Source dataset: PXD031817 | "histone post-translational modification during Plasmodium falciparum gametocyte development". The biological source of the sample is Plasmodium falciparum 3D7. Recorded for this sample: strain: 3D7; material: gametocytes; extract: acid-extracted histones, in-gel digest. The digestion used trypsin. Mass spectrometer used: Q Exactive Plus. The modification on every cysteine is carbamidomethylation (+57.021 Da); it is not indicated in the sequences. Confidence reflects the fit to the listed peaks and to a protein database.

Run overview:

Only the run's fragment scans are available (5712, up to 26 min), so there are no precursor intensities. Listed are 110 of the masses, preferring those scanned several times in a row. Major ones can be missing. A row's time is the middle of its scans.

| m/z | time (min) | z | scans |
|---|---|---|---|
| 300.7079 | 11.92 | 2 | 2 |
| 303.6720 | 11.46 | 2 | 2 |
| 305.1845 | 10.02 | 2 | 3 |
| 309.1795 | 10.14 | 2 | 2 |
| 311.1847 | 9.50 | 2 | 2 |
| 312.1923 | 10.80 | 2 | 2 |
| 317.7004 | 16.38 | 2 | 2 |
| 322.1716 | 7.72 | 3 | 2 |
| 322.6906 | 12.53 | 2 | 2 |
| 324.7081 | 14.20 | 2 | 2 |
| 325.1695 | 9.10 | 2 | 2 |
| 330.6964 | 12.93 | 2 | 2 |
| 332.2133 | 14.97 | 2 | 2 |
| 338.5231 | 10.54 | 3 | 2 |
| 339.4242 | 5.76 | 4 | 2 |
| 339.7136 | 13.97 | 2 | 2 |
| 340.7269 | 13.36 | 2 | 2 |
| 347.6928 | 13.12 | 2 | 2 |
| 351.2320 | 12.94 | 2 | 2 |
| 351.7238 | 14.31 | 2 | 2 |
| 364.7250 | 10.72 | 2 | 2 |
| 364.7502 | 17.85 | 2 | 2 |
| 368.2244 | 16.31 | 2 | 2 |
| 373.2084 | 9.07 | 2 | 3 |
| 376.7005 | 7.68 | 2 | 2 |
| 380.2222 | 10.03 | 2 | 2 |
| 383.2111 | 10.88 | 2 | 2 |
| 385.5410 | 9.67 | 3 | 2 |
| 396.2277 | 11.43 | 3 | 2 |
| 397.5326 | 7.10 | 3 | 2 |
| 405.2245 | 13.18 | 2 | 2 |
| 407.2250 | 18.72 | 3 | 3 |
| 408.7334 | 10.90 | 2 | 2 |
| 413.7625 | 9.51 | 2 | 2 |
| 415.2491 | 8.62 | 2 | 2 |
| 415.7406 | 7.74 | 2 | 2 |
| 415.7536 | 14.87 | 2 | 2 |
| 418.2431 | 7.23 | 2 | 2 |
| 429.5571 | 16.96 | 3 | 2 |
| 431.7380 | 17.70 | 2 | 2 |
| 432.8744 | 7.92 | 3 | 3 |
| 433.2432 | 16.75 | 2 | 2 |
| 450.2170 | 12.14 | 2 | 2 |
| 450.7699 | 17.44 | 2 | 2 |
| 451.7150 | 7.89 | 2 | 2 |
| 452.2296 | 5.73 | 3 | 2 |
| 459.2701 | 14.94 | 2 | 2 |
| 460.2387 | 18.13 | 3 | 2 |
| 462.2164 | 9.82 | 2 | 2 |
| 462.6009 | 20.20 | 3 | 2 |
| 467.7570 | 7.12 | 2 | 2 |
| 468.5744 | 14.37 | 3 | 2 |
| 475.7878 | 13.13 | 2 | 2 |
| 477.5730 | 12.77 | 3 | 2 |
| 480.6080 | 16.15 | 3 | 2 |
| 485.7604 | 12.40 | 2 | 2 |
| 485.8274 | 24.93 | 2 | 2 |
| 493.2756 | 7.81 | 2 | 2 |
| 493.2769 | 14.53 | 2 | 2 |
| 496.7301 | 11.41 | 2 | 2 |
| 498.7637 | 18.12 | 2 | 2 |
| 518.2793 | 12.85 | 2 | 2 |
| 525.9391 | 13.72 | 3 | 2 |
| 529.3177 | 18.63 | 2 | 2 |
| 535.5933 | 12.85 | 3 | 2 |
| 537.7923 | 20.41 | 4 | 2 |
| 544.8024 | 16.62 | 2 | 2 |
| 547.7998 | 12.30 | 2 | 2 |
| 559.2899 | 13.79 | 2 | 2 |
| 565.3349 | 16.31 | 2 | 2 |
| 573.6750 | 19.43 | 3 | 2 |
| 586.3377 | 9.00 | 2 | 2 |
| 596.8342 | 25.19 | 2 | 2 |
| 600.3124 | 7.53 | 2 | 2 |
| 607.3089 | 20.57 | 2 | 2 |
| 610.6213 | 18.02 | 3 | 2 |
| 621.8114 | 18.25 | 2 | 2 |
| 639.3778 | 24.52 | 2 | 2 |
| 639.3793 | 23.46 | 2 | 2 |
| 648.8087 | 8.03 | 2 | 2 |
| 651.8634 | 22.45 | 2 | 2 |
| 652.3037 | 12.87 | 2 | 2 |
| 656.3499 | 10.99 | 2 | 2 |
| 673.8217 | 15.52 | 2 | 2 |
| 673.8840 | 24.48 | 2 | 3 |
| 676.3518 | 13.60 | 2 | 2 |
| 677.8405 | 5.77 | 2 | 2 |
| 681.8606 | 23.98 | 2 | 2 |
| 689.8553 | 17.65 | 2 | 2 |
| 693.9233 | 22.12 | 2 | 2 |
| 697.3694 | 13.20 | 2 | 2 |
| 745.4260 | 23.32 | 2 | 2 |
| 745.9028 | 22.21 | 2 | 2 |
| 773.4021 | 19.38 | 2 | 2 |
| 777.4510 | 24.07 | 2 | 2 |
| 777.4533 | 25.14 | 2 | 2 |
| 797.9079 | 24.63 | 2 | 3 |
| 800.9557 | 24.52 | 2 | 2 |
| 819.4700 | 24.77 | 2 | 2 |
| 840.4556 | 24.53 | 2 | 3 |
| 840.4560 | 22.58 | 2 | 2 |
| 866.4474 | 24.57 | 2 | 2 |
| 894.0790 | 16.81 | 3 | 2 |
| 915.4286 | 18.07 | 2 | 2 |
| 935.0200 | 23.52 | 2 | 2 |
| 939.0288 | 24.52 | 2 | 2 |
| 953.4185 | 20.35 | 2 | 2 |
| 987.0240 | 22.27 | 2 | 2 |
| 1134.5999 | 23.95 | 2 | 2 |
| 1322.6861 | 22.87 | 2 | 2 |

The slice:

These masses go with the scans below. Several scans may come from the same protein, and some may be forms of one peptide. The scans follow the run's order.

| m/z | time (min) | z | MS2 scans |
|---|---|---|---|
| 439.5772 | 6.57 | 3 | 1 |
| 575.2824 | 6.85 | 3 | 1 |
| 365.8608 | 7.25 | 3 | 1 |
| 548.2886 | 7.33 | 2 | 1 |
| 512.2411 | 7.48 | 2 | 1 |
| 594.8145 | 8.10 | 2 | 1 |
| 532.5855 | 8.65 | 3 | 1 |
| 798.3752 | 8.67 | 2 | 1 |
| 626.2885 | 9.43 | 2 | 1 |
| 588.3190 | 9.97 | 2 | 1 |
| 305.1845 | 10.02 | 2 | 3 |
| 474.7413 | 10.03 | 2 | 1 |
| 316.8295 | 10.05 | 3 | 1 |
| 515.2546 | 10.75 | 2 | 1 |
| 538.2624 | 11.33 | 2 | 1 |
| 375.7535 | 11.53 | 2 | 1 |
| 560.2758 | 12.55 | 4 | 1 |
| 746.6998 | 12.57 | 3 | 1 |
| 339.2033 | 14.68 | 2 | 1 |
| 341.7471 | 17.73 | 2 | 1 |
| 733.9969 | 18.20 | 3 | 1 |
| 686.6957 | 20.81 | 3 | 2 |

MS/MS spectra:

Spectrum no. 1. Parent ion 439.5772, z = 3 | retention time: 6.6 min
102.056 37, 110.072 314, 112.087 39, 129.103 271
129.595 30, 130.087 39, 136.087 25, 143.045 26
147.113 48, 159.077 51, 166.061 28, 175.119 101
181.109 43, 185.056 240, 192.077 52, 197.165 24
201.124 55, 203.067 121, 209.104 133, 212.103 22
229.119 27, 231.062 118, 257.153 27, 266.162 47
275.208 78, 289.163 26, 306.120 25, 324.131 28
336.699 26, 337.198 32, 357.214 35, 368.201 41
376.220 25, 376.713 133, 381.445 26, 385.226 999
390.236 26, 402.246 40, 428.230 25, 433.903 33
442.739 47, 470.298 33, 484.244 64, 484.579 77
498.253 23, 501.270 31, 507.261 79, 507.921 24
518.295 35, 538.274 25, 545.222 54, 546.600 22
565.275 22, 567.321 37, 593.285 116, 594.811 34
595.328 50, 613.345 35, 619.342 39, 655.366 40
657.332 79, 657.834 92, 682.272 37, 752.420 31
Call: KLDINNTQDKK - highly likely, 90%
Explained peaks: 129.103 [y1-H2O], 129.595 [y2-NH3^2], 130.087 [y1-NH3], 147.113 [y1], 275.208 [y2], 357.214 [b3], 390.236 [y3], 433.903 [precursor-NH3^3], 470.298 [b4], 501.270 [y4-NH3], 518.295 [y4], 538.274 [y9^2], 594.811 [y10^2], 619.342 [y5]

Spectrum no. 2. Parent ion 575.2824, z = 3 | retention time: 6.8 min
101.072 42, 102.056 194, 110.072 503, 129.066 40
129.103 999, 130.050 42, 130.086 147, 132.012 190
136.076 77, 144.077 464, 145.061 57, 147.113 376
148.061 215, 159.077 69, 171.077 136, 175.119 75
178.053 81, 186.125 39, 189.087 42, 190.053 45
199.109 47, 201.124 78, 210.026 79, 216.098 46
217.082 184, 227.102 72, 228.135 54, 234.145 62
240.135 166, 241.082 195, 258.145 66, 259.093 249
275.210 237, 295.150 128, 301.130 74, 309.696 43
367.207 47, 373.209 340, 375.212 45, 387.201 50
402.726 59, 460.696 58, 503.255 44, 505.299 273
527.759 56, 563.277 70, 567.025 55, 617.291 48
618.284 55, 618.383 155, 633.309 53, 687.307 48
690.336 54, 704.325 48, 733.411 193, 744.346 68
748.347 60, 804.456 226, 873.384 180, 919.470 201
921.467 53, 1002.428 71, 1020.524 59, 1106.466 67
Call: TDKNSASTDADITEKK - almost certain, 99%
Explained peaks: 102.056 [immonium E], 129.103 [y1-H2O], 130.086 [y1-NH3], 147.113 [y1], 189.087 [a2], 217.082 [b2], 275.210 [y2], 309.696 [y5^2], 367.207 [y6^2], 402.726 [y7^2], 460.696 [b9^2], 505.299 [y4], 617.291 [b6], 618.383 [y5], 633.309 [y12^2], 687.307 [b7-NH3], 690.336 [y13^2], 704.325 [b7], 733.411 [y6], 804.456 [y7], 919.470 [y8], 1020.524 [y9], 1106.466 [b11]

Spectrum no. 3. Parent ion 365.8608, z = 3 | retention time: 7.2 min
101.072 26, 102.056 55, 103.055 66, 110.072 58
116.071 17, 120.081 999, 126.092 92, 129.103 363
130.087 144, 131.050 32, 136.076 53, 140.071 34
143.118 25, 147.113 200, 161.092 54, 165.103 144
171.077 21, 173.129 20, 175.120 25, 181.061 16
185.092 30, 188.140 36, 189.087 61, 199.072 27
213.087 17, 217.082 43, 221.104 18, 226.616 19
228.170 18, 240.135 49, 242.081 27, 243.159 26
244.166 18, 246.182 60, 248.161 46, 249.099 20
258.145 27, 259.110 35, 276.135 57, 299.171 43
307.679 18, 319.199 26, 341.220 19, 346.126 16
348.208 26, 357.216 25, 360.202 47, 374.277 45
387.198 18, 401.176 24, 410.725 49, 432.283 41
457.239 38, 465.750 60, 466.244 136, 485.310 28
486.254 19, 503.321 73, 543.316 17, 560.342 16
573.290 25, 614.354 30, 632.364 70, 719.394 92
Call: FQTSEEKVK - almost certain, 99%
Explained peaks: 101.072 [immonium Q], 102.056 [immonium E], 120.081 [immonium F], 129.103 [y1-H2O], 130.087 [y1-NH3], 147.113 [y1], 161.092 [internal-TS-CO], 171.077 [internal-TS-H2O], 189.087 [internal-TS], 199.072 [internal-SE-H2O], 217.082 [internal-SE], 228.170 [y2-H2O], 240.135 [internal-EK-H2O], 243.159 [y4-H2O^2], 246.182 [y2], 258.145 [internal-EK], 259.110 [b2-NH3], 276.135 [b2], 307.679 [y5-H2O^2], 346.126 [internal-SEE], 357.216 [internal-EKV], 360.202 [y6^2], 374.277 [y3], 410.725 [y7^2], 465.750 [y8-H2O^2], 466.244 [y8-NH3^2], 485.310 [y4-H2O], 486.254 [internal-EEKV], 503.321 [y4], 614.354 [y5-H2O], 632.364 [y5], 719.394 [y6]

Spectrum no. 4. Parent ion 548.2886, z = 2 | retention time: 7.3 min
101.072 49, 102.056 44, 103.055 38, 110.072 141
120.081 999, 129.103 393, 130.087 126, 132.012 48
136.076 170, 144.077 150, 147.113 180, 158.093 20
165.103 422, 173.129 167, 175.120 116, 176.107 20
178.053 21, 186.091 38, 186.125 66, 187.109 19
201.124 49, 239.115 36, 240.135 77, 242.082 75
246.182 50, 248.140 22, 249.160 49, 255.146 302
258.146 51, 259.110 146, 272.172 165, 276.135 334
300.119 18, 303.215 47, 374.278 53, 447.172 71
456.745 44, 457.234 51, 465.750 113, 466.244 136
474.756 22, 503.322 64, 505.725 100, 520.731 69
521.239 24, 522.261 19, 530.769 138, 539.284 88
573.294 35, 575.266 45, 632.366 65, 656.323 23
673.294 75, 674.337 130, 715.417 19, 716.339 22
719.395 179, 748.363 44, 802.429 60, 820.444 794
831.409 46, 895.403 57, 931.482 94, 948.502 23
Same neutral mass as scan 3, at another charge and at about the same time. Recurring here: that scan's b2, y1, y2, y3, y4, y5 and y6.
Call: FQTSEEKVK - almost certain, 99%
Explained peaks: 101.072 [immonium Q], 102.056 [immonium E], 120.081 [immonium F], 129.103 [y1-H2O], 130.087 [y1-NH3], 147.113 [y1], 240.135 [internal-EK-H2O], 246.182 [y2], 248.140 [a2], 258.146 [internal-EK], 259.110 [b2-NH3], 276.135 [b2], 374.278 [y3], 447.172 [internal-TSEE], 465.750 [y8-H2O^2], 466.244 [y8-NH3^2], 474.756 [y8^2], 503.322 [y4], 539.284 [precursor-H2O^2], 632.366 [y5], 719.395 [y6], 802.429 [y7-H2O], 820.444 [y7], 931.482 [y8-NH3], 948.502 [y8]

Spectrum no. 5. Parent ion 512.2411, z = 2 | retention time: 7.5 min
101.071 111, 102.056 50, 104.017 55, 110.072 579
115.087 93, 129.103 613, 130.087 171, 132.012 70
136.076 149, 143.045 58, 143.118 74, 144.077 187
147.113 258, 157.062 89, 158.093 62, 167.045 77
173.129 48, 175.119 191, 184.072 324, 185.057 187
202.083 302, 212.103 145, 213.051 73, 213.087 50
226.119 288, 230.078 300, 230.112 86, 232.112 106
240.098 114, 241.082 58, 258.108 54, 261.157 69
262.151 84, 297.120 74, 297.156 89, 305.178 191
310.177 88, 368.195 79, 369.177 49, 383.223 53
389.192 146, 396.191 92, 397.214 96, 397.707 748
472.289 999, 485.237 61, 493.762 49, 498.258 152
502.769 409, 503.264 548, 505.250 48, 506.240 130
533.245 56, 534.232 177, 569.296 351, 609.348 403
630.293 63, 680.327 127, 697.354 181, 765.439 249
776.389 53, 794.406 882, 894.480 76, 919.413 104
Call: NDPQATSYK - almost certain, 99%
Explained peaks: 101.071 [immonium Q], 129.103 [y1-H2O], 130.087 [y1-NH3], 136.076 [immonium Y], 147.113 [y1], 202.083 [a2], 213.051 [b2-NH3], 230.078 [b2], 297.156 [internal-PQA], 310.177 [y2], 389.192 [y7-NH3^2], 397.214 [y3], 397.707 [y7^2], 485.237 [internal-PQATS], 498.258 [y4], 569.296 [y5], 680.327 [y6-NH3], 697.354 [y6], 776.389 [y7-H2O], 794.406 [y7]

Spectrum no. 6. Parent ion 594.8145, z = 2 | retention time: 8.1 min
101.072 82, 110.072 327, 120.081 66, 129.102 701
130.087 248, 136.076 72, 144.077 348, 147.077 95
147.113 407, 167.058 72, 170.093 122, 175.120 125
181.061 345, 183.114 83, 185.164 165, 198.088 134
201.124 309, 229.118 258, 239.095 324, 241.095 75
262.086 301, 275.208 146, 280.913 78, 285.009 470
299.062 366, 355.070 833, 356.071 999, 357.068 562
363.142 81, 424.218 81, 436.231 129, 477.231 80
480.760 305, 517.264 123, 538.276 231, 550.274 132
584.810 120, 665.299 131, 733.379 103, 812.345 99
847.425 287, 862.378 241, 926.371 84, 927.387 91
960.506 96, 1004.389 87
Against scan 1, this peptide measures about 128.10 Da lighter. Recurring here: scan 1's y1, y2 and y9^2. Moved by the same mass: scan 1's b3 to 229.118 (b2 here).
Call: LDINNTQDKK - almost certain, 99%
Explained peaks: 101.072 [immonium Q], 129.102 [y1-H2O], 130.087 [y1-NH3], 147.113 [y1], 201.124 [a2], 229.118 [b2], 275.208 [y2], 424.218 [y7^2], 480.760 [y8^2], 538.276 [y9^2], 733.379 [y6], 847.425 [y7], 960.506 [y8]

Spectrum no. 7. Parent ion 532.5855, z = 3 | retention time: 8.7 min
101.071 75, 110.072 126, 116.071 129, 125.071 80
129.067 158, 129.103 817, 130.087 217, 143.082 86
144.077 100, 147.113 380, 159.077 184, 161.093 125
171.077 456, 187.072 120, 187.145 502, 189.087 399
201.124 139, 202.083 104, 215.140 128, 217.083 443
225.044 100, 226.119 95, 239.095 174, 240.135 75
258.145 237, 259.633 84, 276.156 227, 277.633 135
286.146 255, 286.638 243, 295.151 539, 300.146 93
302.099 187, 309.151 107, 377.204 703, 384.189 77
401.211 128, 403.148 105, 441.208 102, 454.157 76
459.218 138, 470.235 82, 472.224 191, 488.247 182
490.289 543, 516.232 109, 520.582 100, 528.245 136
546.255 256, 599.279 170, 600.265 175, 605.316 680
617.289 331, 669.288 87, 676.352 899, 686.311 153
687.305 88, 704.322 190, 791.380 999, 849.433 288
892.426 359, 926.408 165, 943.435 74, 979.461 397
Against scan 2, the neutral mass is about 128.09 Da lighter. Recurring here: that scan's b2, b6, b7 and y1. Shifted by that mass: scan 2's y4 to 377.204 (y3 here), y5 to 490.289 (y4 here), y6 to 605.316 (y5 here), y7 to 676.352 (y6 here), y8 to 791.380 (y7 here).
Call: TDKNSASTDADITEK - almost certain, 99%
Explained peaks: 129.103 [y1-H2O], 130.087 [y1-NH3], 147.113 [y1], 159.077 [internal-SA], 187.072 [internal-DA], 187.145 [internal-IT-CO], 189.087 [a2], 202.083 [internal-NS], 215.140 [internal-IT], 217.083 [b2], 258.145 [y2-H2O], 276.156 [y2], 300.146 [b6-H2O^2], 302.099 [internal-DAD], 309.151 [b6^2], 377.204 [y3], 403.148 [internal-TDAD], 441.208 [b4-H2O], 459.218 [b4], 490.289 [y4], 528.245 [b5-H2O], 546.255 [b5], 599.279 [b6-H2O], 600.265 [b6-NH3], 605.316 [y5], 617.289 [b6], 676.352 [y6], 686.311 [b7-H2O], 704.322 [b7], 791.380 [y7], 892.426 [y8], 979.461 [y9]

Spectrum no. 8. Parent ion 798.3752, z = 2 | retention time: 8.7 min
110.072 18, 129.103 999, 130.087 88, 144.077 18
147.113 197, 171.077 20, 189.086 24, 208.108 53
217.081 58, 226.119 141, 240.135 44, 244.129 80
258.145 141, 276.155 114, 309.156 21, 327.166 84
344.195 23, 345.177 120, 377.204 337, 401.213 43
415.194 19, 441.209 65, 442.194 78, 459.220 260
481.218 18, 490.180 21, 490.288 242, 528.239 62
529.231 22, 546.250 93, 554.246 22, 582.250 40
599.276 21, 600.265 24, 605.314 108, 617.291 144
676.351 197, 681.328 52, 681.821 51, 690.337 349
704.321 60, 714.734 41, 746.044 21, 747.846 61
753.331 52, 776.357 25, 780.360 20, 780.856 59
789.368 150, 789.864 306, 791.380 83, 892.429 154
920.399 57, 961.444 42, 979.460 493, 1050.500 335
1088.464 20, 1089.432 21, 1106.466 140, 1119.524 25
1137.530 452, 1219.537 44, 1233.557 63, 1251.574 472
Same neutral mass as scan 7, at another charge and at about the same time. Recurring here: scan 7's y2, y3, y4, y5, y6, y7, y8 and y9.
Call: TDKNSASTDADITEK - almost certain, 99%
Explained peaks: 129.103 [y1-H2O], 130.087 [y1-NH3], 147.113 [y1], 189.086 [a2], 217.081 [b2], 244.129 [internal-DK], 258.145 [y2-H2O], 276.155 [y2], 327.166 [b3-H2O], 345.177 [b3], 377.204 [y3], 401.213 [internal-KNSA], 441.209 [b4-H2O], 442.194 [b4-NH3], 459.220 [b4], 490.288 [y4], 528.239 [b5-H2O], 529.231 [b5-NH3], 546.250 [b5], 599.276 [b6-H2O], 600.265 [b6-NH3], 605.314 [y5], 617.291 [b6], 676.351 [y6], 681.328 [y13-H2O^2], 681.821 [y13-NH3^2], 690.337 [y13^2], 704.321 [b7], 747.846 [y14^2], 789.368 [precursor-H2O^2], 789.864 [precursor-NH3^2], 791.380 [y7], 892.429 [y8], 920.399 [b9], 961.444 [y9-H2O], 979.460 [y9], 1050.500 [y10], 1089.432 [b11-NH3], 1106.466 [b11], 1119.524 [y11-H2O], 1137.530 [y11], 1219.537 [b12], 1233.557 [y12-H2O], 1251.574 [y12]

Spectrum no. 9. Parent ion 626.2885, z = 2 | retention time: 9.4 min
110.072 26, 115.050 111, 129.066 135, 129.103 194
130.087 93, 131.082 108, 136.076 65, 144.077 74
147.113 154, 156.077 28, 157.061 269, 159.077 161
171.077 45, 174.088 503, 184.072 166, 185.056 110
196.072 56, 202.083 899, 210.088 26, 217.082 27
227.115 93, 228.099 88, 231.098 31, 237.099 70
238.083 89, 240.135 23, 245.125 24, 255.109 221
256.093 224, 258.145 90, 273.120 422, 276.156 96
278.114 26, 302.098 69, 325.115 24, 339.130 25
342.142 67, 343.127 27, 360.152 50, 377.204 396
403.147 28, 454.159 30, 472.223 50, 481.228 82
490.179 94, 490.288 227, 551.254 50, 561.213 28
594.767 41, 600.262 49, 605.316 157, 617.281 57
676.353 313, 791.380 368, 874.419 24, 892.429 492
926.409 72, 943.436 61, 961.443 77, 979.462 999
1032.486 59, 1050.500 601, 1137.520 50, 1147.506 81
Against scan 7, the neutral mass is about 344.17 Da lighter. Shared peaks include scan 7's y2, y3, y4, y5, y6, y7, y8 and y9. Shifted by that mass: that scan's b5 to 202.083 (b2 here), b6 to 273.120 (b3 here), b7 to 360.152 (b4 here).
Call: NSASTDADITEK - almost certain, 99%
Explained peaks: 129.103 [y1-H2O], 130.087 [y1-NH3], 131.082 [internal-SA-CO], 147.113 [y1], 159.077 [internal-SA], 174.088 [a2], 184.072 [b2-H2O], 185.056 [b2-NH3], 202.083 [b2], 217.082 [internal-TD], 231.098 [internal-TE], 245.125 [a3], 255.109 [b3-H2O], 256.093 [b3-NH3], 258.145 [y2-H2O], 273.120 [b3], 276.156 [y2], 302.098 [internal-DAD], 342.142 [b4-H2O], 343.127 [b4-NH3], 360.152 [b4], 377.204 [y3], 403.147 [internal-TDAD], 481.228 [y9-H2O^2], 490.288 [y4], 605.316 [y5], 617.281 [precursor-H2O^2], 676.353 [y6], 791.380 [y7], 874.419 [y8-H2O], 892.429 [y8], 961.443 [y9-H2O], 979.462 [y9], 1032.486 [y10-H2O], 1050.500 [y10], 1137.520 [y11]

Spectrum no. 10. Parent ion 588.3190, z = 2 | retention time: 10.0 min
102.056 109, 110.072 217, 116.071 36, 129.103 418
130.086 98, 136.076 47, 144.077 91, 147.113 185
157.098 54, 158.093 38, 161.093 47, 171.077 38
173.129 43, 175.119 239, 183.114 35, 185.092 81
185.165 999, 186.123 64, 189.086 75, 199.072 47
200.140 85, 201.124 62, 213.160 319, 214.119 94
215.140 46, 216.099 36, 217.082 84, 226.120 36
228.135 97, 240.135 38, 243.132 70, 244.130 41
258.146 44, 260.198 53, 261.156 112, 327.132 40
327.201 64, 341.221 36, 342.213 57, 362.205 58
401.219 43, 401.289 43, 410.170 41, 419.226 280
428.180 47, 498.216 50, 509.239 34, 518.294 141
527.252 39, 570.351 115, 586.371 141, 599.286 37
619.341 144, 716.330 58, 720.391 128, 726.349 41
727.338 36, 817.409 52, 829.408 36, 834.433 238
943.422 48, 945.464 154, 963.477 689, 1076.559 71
Call: VIENTTVGTNK - almost certain, 99%
Explained peaks: 102.056 [immonium E], 129.103 [y1-H2O], 130.086 [y1-NH3], 147.113 [y1], 157.098 [internal-VG], 173.129 [internal-TV-CO], 183.114 [internal-TV-H2O], 185.165 [a2], 201.124 [internal-TV], 213.160 [b2], 215.140 [internal-IE-CO], 216.099 [internal-NT], 240.135 [internal-TVG-H2O], 243.132 [internal-IE], 244.130 [y2-NH3], 258.146 [internal-TVG], 261.156 [y2], 362.205 [y3], 401.219 [y4-H2O], 419.226 [y4], 518.294 [y5], 619.341 [y6], 720.391 [y7], 817.409 [y8-NH3], 834.433 [y8], 945.464 [y9-H2O], 963.477 [y9], 1076.559 [y10]

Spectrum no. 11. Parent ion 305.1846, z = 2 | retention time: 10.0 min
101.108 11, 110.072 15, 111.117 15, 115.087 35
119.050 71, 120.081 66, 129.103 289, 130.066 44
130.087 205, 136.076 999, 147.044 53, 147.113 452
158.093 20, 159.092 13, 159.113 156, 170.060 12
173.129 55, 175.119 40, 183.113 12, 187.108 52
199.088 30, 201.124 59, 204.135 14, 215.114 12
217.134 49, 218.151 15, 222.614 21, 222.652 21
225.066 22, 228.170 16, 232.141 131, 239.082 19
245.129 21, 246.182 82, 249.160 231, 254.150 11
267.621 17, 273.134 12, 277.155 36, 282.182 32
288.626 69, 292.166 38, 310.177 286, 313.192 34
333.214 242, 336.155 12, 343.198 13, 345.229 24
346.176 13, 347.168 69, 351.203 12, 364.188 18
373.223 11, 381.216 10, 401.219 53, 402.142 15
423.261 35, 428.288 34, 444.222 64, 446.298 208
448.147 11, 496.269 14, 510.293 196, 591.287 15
Call: no reliable match

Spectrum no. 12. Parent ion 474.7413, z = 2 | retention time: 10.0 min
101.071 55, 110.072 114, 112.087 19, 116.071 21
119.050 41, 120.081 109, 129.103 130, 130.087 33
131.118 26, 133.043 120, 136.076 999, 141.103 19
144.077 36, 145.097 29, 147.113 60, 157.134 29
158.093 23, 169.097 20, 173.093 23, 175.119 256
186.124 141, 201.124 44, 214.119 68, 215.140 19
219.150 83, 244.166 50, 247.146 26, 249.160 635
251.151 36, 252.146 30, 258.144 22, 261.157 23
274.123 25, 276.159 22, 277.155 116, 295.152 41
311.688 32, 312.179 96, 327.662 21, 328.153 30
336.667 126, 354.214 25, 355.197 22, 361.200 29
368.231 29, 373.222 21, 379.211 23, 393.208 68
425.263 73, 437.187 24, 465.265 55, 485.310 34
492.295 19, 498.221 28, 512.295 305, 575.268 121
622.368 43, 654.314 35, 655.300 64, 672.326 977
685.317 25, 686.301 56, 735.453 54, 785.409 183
Call: YLCSIHR - almost certain, 99%
Explained peaks: 110.072 [immonium H], 112.087 [immonium R-NH3], 133.043 [immonium C(cam)], 136.076 [immonium Y], 158.093 [y1-NH3], 175.119 [y1], 201.124 [internal-SI], 249.160 [a2], 251.151 [internal-IH], 274.123 [internal-LC], 277.155 [b2], 295.152 [y2-NH3], 312.179 [y2], 327.662 [y5-H2O^2], 328.153 [y5-NH3^2], 336.667 [y5^2], 393.208 [y6^2], 425.263 [y3], 437.187 [b3], 512.295 [y4], 654.314 [y5-H2O], 655.300 [y5-NH3], 672.326 [y5], 785.409 [y6]

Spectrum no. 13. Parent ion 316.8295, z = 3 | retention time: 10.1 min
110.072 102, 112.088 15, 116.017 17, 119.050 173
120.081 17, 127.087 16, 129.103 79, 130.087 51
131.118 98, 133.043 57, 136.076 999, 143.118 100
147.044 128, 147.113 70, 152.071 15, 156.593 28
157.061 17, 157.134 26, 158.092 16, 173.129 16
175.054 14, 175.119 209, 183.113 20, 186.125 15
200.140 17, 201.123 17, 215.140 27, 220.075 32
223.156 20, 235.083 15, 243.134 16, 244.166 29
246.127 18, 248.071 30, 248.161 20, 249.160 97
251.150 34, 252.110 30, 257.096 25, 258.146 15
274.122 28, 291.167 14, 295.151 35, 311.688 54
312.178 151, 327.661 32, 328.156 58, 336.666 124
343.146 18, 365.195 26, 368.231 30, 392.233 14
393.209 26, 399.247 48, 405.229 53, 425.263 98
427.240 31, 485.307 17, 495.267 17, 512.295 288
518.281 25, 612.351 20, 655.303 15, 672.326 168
The same neutral mass as scan 12, at another charge and at about the same time. Recurring here: scan 12's y1, y2, y3, y4, y5, y5^2 and y6^2.
Call: YLCSIHR - almost certain, 99%
Explained peaks: 110.072 [immonium H], 112.088 [immonium R-NH3], 133.043 [immonium C(cam)], 136.076 [immonium Y], 156.593 [y2^2], 158.092 [y1-NH3], 173.129 [internal-SI-CO], 175.119 [y1], 183.113 [internal-SI-H2O], 201.123 [internal-SI], 220.075 [internal-CS-CO], 223.156 [internal-IH-CO], 246.127 [internal-LC-CO], 248.071 [internal-CS], 249.160 [a2], 251.150 [internal-IH], 274.122 [internal-LC], 295.151 [y2-NH3], 312.178 [y2], 327.661 [y5-H2O^2], 328.156 [y5-NH3^2], 336.666 [y5^2], 393.209 [y6^2], 425.263 [y3], 495.267 [y4-NH3], 512.295 [y4], 655.303 [y5-NH3], 672.326 [y5]

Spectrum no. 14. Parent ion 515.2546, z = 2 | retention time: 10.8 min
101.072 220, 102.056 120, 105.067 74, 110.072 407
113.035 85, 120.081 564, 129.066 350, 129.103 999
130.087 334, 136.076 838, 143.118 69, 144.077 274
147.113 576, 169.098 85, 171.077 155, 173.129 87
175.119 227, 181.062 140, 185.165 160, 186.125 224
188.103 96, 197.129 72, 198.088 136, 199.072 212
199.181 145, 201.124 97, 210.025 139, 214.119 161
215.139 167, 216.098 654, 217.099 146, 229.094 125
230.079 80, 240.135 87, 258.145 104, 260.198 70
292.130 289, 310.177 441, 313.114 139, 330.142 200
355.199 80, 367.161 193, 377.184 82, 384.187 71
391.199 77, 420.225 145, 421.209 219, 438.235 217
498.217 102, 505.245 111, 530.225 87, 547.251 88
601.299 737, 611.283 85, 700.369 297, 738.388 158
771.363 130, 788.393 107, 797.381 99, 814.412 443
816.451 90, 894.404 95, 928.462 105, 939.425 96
Call: TNNVYQYK - almost certain, 99%
Explained peaks: 101.072 [immonium Q], 129.103 [y1-H2O], 130.087 [y1-NH3], 136.076 [immonium Y], 147.113 [y1], 186.125 [internal-NV-CO], 188.103 [a2], 198.088 [b2-H2O], 199.072 [b2-NH3], 214.119 [internal-NV], 216.098 [b2], 229.094 [internal-NN], 292.130 [internal-YQ], 310.177 [y2], 313.114 [b3-NH3], 330.142 [b3], 377.184 [internal-NVY], 391.199 [internal-VYQ], 420.225 [y3-H2O], 421.209 [y3-NH3], 438.235 [y3], 505.245 [internal-NVYQ], 601.299 [y4], 700.369 [y5], 797.381 [y6-NH3], 814.412 [y6], 928.462 [y7]

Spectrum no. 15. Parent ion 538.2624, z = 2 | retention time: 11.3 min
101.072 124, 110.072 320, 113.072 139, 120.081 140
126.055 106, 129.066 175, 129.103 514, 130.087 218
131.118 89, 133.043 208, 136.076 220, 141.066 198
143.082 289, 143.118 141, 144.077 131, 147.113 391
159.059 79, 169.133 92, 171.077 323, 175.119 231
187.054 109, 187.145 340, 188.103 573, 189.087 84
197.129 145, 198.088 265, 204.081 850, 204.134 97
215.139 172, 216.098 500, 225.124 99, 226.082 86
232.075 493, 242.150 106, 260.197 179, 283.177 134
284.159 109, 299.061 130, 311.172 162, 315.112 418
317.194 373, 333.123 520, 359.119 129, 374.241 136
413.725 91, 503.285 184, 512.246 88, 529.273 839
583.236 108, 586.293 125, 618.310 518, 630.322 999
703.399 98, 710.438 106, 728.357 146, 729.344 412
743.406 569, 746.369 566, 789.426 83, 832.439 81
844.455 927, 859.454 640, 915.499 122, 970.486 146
Call: CATITPDAAR - almost certain, 99%
Explained peaks: 133.043 [a1], 175.119 [y1], 204.081 [a2], 232.075 [b2], 315.112 [b3-H2O], 317.194 [y3], 333.123 [b3], 413.725 [y8-H2O^2], 512.246 [y5-NH3], 529.273 [y5], 630.322 [y6], 743.406 [y7], 844.455 [y8], 915.499 [y9]
Another precursor seems to contribute: NTLQDENLK [z=2] - 147.113 [y1], 216.098 [b2], 260.197 [y2], 374.241 [y3], 503.285 [y4], 618.310 [y5], 746.369 [y6], 859.454 [y7]

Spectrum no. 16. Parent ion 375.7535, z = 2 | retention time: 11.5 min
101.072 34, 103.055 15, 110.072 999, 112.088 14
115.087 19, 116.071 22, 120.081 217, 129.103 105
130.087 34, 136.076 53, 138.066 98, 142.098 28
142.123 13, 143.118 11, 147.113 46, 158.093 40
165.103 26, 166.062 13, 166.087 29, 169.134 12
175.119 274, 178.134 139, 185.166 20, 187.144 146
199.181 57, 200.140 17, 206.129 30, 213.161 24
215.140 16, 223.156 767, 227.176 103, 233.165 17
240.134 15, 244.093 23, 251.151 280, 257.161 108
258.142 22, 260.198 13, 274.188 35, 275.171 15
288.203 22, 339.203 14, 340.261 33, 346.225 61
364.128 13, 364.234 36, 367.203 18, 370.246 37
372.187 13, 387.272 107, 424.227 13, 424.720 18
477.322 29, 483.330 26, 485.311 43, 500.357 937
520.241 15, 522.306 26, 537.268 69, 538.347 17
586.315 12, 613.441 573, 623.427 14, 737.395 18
Call: no confident match

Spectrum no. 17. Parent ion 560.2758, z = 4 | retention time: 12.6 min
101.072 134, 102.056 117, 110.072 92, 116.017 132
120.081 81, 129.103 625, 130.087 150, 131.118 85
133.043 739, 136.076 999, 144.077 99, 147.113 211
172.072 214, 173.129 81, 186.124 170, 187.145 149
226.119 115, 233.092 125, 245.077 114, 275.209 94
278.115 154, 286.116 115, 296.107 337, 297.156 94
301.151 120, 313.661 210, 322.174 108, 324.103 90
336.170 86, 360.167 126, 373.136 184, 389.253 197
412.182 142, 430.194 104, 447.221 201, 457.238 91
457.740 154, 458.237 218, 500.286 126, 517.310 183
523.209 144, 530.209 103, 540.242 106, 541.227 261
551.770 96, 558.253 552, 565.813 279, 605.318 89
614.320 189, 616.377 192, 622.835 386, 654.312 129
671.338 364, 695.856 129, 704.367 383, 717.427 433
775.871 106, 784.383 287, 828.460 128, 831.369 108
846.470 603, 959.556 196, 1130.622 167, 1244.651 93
Call: GKDEQICYNGNIETVQNKK - almost certain, 99%
Explained peaks: 101.072 [immonium Q], 102.056 [immonium E], 129.103 [y1-H2O], 130.087 [y1-NH3], 133.043 [immonium C(cam)], 136.076 [immonium Y], 144.077 [internal-NG-CO], 147.113 [y1], 172.072 [internal-NG], 186.124 [b2], 245.077 [internal-DE], 275.209 [y2], 278.115 [internal-YN], 286.116 [internal-NGN], 296.107 [internal-CY-CO], 301.151 [b3], 324.103 [internal-CY], 336.170 [b6^2], 373.136 [internal-DEQ], 389.253 [y3], 412.182 [b4-H2O], 430.194 [b4], 500.286 [y4-NH3], 517.310 [y4], 540.242 [b5-H2O], 541.227 [b5-NH3], 558.253 [b5], 565.813 [y10^2], 614.320 [y11-NH3^2], 616.377 [y5], 622.835 [y11^2], 654.312 [b6-NH3], 671.338 [b6], 695.856 [y12-NH3^2], 704.367 [y12^2], 717.427 [y6], 775.871 [y13-NH3^2], 784.383 [y13^2], 828.460 [y7-H2O], 831.369 [b7], 846.470 [y7], 959.556 [y8], 1130.622 [y10]

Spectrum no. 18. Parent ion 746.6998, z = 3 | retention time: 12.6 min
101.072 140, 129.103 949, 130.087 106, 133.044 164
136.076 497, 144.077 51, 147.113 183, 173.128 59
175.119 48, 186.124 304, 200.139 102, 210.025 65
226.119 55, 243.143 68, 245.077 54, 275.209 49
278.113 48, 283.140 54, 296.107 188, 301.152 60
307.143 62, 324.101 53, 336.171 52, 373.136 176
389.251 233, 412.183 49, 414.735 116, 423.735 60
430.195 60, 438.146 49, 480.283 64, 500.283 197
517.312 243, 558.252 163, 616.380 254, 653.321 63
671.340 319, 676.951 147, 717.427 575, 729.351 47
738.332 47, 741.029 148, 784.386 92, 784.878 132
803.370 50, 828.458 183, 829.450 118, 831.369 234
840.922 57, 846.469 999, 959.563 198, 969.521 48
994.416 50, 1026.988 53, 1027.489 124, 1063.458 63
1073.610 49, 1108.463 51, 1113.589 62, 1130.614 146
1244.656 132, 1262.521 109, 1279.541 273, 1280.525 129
The same neutral mass as scan 17, at another charge and at about the same time. Recurring here: that scan's y3, y4, y5, y6, y7, y8, y10 and y13^2.
Call: GKDEQICYNGNIETVQNKK - almost certain, 99%
Explained peaks: 101.072 [immonium Q], 129.103 [y1-H2O], 130.087 [y1-NH3], 133.044 [immonium C(cam)], 136.076 [immonium Y], 147.113 [y1], 186.124 [b2], 243.143 [internal-NK], 245.077 [internal-DE], 275.209 [y2], 278.113 [internal-YN], 283.140 [b3-H2O], 296.107 [internal-CY-CO], 301.152 [b3], 324.101 [internal-CY], 336.171 [b6^2], 373.136 [internal-DEQ], 389.251 [y3], 412.183 [b4-H2O], 414.735 [y7-H2O^2], 423.735 [y7^2], 430.195 [b4], 438.146 [internal-CYN], 480.283 [y8^2], 500.283 [y4-NH3], 517.312 [y4], 558.252 [b5], 616.380 [y5], 653.321 [b6-H2O], 671.340 [b6], 717.427 [y6], 741.029 [precursor-NH3^3], 784.386 [y13^2], 803.370 [a7], 828.458 [y7-H2O], 829.450 [y7-NH3], 831.369 [b7], 840.922 [y14^2], 846.469 [y7], 959.563 [y8], 994.416 [b8], 1026.988 [y17^2], 1027.489 [y17^2 13C], 1073.610 [y9], 1108.463 [b9], 1113.589 [y10-NH3], 1130.614 [y10], 1244.656 [y11], 1262.521 [b11-NH3], 1279.541 [b11]

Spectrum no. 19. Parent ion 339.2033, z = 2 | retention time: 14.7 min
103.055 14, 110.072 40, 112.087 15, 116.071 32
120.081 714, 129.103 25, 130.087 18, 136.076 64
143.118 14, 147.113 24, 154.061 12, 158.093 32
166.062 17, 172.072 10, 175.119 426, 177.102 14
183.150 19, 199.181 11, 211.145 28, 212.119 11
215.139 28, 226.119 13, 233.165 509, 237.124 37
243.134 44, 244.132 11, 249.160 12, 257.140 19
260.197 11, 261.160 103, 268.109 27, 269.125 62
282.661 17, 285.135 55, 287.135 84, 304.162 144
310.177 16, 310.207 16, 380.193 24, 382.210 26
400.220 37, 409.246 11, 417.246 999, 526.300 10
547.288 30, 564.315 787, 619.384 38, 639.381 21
Call: unassigned

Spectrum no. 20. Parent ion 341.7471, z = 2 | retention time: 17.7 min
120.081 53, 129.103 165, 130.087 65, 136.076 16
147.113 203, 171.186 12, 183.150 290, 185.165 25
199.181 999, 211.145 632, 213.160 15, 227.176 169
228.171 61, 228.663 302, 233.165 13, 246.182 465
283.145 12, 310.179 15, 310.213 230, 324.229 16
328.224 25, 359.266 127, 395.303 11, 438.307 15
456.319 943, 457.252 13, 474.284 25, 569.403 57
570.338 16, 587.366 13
Call: unassigned

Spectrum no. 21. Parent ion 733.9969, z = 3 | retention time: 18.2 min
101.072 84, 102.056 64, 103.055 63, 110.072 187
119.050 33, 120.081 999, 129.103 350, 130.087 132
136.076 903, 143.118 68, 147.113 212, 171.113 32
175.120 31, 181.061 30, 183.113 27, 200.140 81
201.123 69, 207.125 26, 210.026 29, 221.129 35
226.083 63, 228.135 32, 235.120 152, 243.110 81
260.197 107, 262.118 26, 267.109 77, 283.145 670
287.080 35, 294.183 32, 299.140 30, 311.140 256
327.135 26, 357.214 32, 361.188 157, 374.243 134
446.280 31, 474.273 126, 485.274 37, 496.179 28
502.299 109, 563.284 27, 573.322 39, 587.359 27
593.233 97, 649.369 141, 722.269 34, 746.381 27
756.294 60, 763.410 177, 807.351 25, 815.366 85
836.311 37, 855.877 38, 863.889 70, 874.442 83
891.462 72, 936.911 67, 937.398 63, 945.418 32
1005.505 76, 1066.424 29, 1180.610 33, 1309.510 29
Call: FYYPHENDENQNFQNLK - almost certain, 99%
Explained peaks: 101.072 [immonium Q], 102.056 [immonium E], 110.072 [immonium H], 120.081 [immonium F], 129.103 [y1-H2O], 130.087 [y1-NH3], 136.076 [immonium Y], 147.113 [y1], 200.140 [internal-NL-CO], 207.125 [internal-PH-CO], 228.135 [internal-NL], 235.120 [internal-PH], 243.110 [internal-NQ], 260.197 [y2], 262.118 [internal-NF], 267.109 [internal-HE], 283.145 [a2], 299.140 [internal-YY-CO], 311.140 [b2], 327.135 [internal-YY], 357.214 [y3-NH3], 374.243 [y3], 485.274 [y4-NH3], 496.179 [internal-HEND], 502.299 [y4], 593.233 [internal-PHEND], 649.369 [y5], 722.269 [internal-PHENDE], 746.381 [y6-NH3], 763.410 [y6], 815.366 [y13^2], 863.889 [y14^2], 874.442 [y7-NH3], 891.462 [y7], 936.911 [y15-NH3^2], 945.418 [y15^2], 1005.505 [y8], 1066.424 [b8], 1309.510 [b10]

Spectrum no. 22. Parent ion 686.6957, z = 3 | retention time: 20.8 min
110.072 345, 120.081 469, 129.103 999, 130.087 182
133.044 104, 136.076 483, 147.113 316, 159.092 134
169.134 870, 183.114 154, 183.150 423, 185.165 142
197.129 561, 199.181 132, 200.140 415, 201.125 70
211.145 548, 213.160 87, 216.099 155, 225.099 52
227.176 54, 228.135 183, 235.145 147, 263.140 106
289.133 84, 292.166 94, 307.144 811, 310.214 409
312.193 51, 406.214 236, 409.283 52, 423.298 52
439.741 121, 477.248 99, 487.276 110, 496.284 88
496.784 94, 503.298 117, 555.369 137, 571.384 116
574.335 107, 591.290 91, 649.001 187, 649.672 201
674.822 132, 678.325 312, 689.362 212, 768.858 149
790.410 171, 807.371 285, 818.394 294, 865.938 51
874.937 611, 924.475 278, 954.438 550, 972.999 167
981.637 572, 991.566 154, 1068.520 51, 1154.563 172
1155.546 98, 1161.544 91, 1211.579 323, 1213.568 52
Call: LPVLVTSHGSIFESNAVCK - almost certain, 99%
Explained peaks: 110.072 [immonium H], 120.081 [immonium F], 129.103 [y1-H2O], 130.087 [y1-NH3], 133.044 [immonium C(cam)], 147.113 [y1], 169.134 [internal-PV-CO], 183.114 [internal-VT-H2O], 183.150 [a2], 185.165 [internal-VL-CO], 197.129 [internal-PV], 201.125 [internal-VT], 211.145 [b2], 213.160 [internal-VL], 225.099 [internal-SH], 289.133 [y2-H2O], 307.144 [y2], 310.214 [b3], 406.214 [y3], 409.283 [internal-PVLV], 423.298 [b4], 477.248 [y4], 487.276 [b10-H2O^2], 496.284 [b10^2], 496.784 [b10^2 13C], 591.290 [y5], 649.001 [y18^3], 674.822 [y12^2], 678.325 [y6], 768.858 [y14^2], 807.371 [y7], 818.394 [y15^2], 865.938 [y16-H2O^2], 874.937 [y16^2], 924.475 [y17^2], 954.438 [y8], 972.999 [y18^2], 991.566 [b10], 1154.563 [y10], 1211.579 [y11]

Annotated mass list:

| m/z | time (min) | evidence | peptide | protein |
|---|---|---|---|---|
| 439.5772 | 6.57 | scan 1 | KLDINNTQDKK | Elongation factor 1-gamma, putative (A0A5K1K967) |
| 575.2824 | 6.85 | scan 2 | TDKNSASTDADITEKK | 60S ribosomal protein L3 (Q8IJC6) |
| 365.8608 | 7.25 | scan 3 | FQTSEEKVK | 60S ribosomal protein L3 (Q8IJC6) |
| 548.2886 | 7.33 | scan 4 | FQTSEEKVK | 60S ribosomal protein L3 (Q8IJC6) |
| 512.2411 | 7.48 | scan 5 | NDPQATSYK | Isocitrate dehydrogenase [NADP] (Q8I6T2) |
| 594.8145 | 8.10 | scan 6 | LDINNTQDKK | Elongation factor 1-gamma, putative (A0A5K1K967) |
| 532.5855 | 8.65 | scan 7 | TDKNSASTDADITEK | 60S ribosomal protein L3 (Q8IJC6) |
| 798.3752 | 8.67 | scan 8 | TDKNSASTDADITEK | 60S ribosomal protein L3 (Q8IJC6) |
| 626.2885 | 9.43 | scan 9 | NSASTDADITEK | 60S ribosomal protein L3 (Q8IJC6) |
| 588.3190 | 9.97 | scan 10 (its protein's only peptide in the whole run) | VIENTTVGTNK | Uncharacterized protein (A0A143ZYL5) (rests on one peptide) |
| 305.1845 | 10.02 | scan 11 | unlabelled | - |
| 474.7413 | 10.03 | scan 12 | YLCSIHR | Elongation factor 1-gamma, putative (A0A5K1K967) |
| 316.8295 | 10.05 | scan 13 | YLCSIHR | Elongation factor 1-gamma, putative (A0A5K1K967) |
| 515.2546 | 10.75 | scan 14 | TNNVYQYK | FACT complex subunit SSRP1 (Q8IL56) |
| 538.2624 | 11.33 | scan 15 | CATITPDAAR | Isocitrate dehydrogenase [NADP] (Q8I6T2) |
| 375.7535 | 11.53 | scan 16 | unlabelled | - |
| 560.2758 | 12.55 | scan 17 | GKDEQICYNGNIETVQNKK | Eukaryotic translation initiation factor 3 subunit K (Q9NFE6) |
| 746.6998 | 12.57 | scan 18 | GKDEQICYNGNIETVQNKK | Eukaryotic translation initiation factor 3 subunit K (Q9NFE6) |
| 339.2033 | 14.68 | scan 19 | unlabelled | - |
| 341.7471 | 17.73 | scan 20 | unlabelled | - |
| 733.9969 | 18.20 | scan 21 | FYYPHENDENQNFQNLK | FACT complex subunit SSRP1 (Q8IL56) |
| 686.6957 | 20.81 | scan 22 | LPVLVTSHGSIFESNAVCK | Elongation factor 1-gamma, putative (A0A5K1K967) |

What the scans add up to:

- Scans 1, 6, 12, 13 and 22: 4 peptides of Elongation factor 1-gamma, putative (PF3D7_1338300, A0A5K1K967). These scans cover residues 53-78 and 377-387 of its 411 residues.
- Scans 2, 3, 4, 7, 8 and 9: 4 peptides of 60S ribosomal protein L3 (PF3D7_1027800, Q8IJC6). These scans cover residues 286-301 and 367-375 of its 386 residues.
- Scans 5 and 15: 2 peptides of Isocitrate dehydrogenase [NADP] (PF3D7_1345700, Q8I6T2). These scans cover residues 102-111 and 444-452 of its 468 residues.
- Scans 14 and 21: 2 peptides of FACT complex subunit SSRP1 (PF3D7_1441400, Q8IL56). These scans cover residues 44-51 and 181-197 of its 506 residues.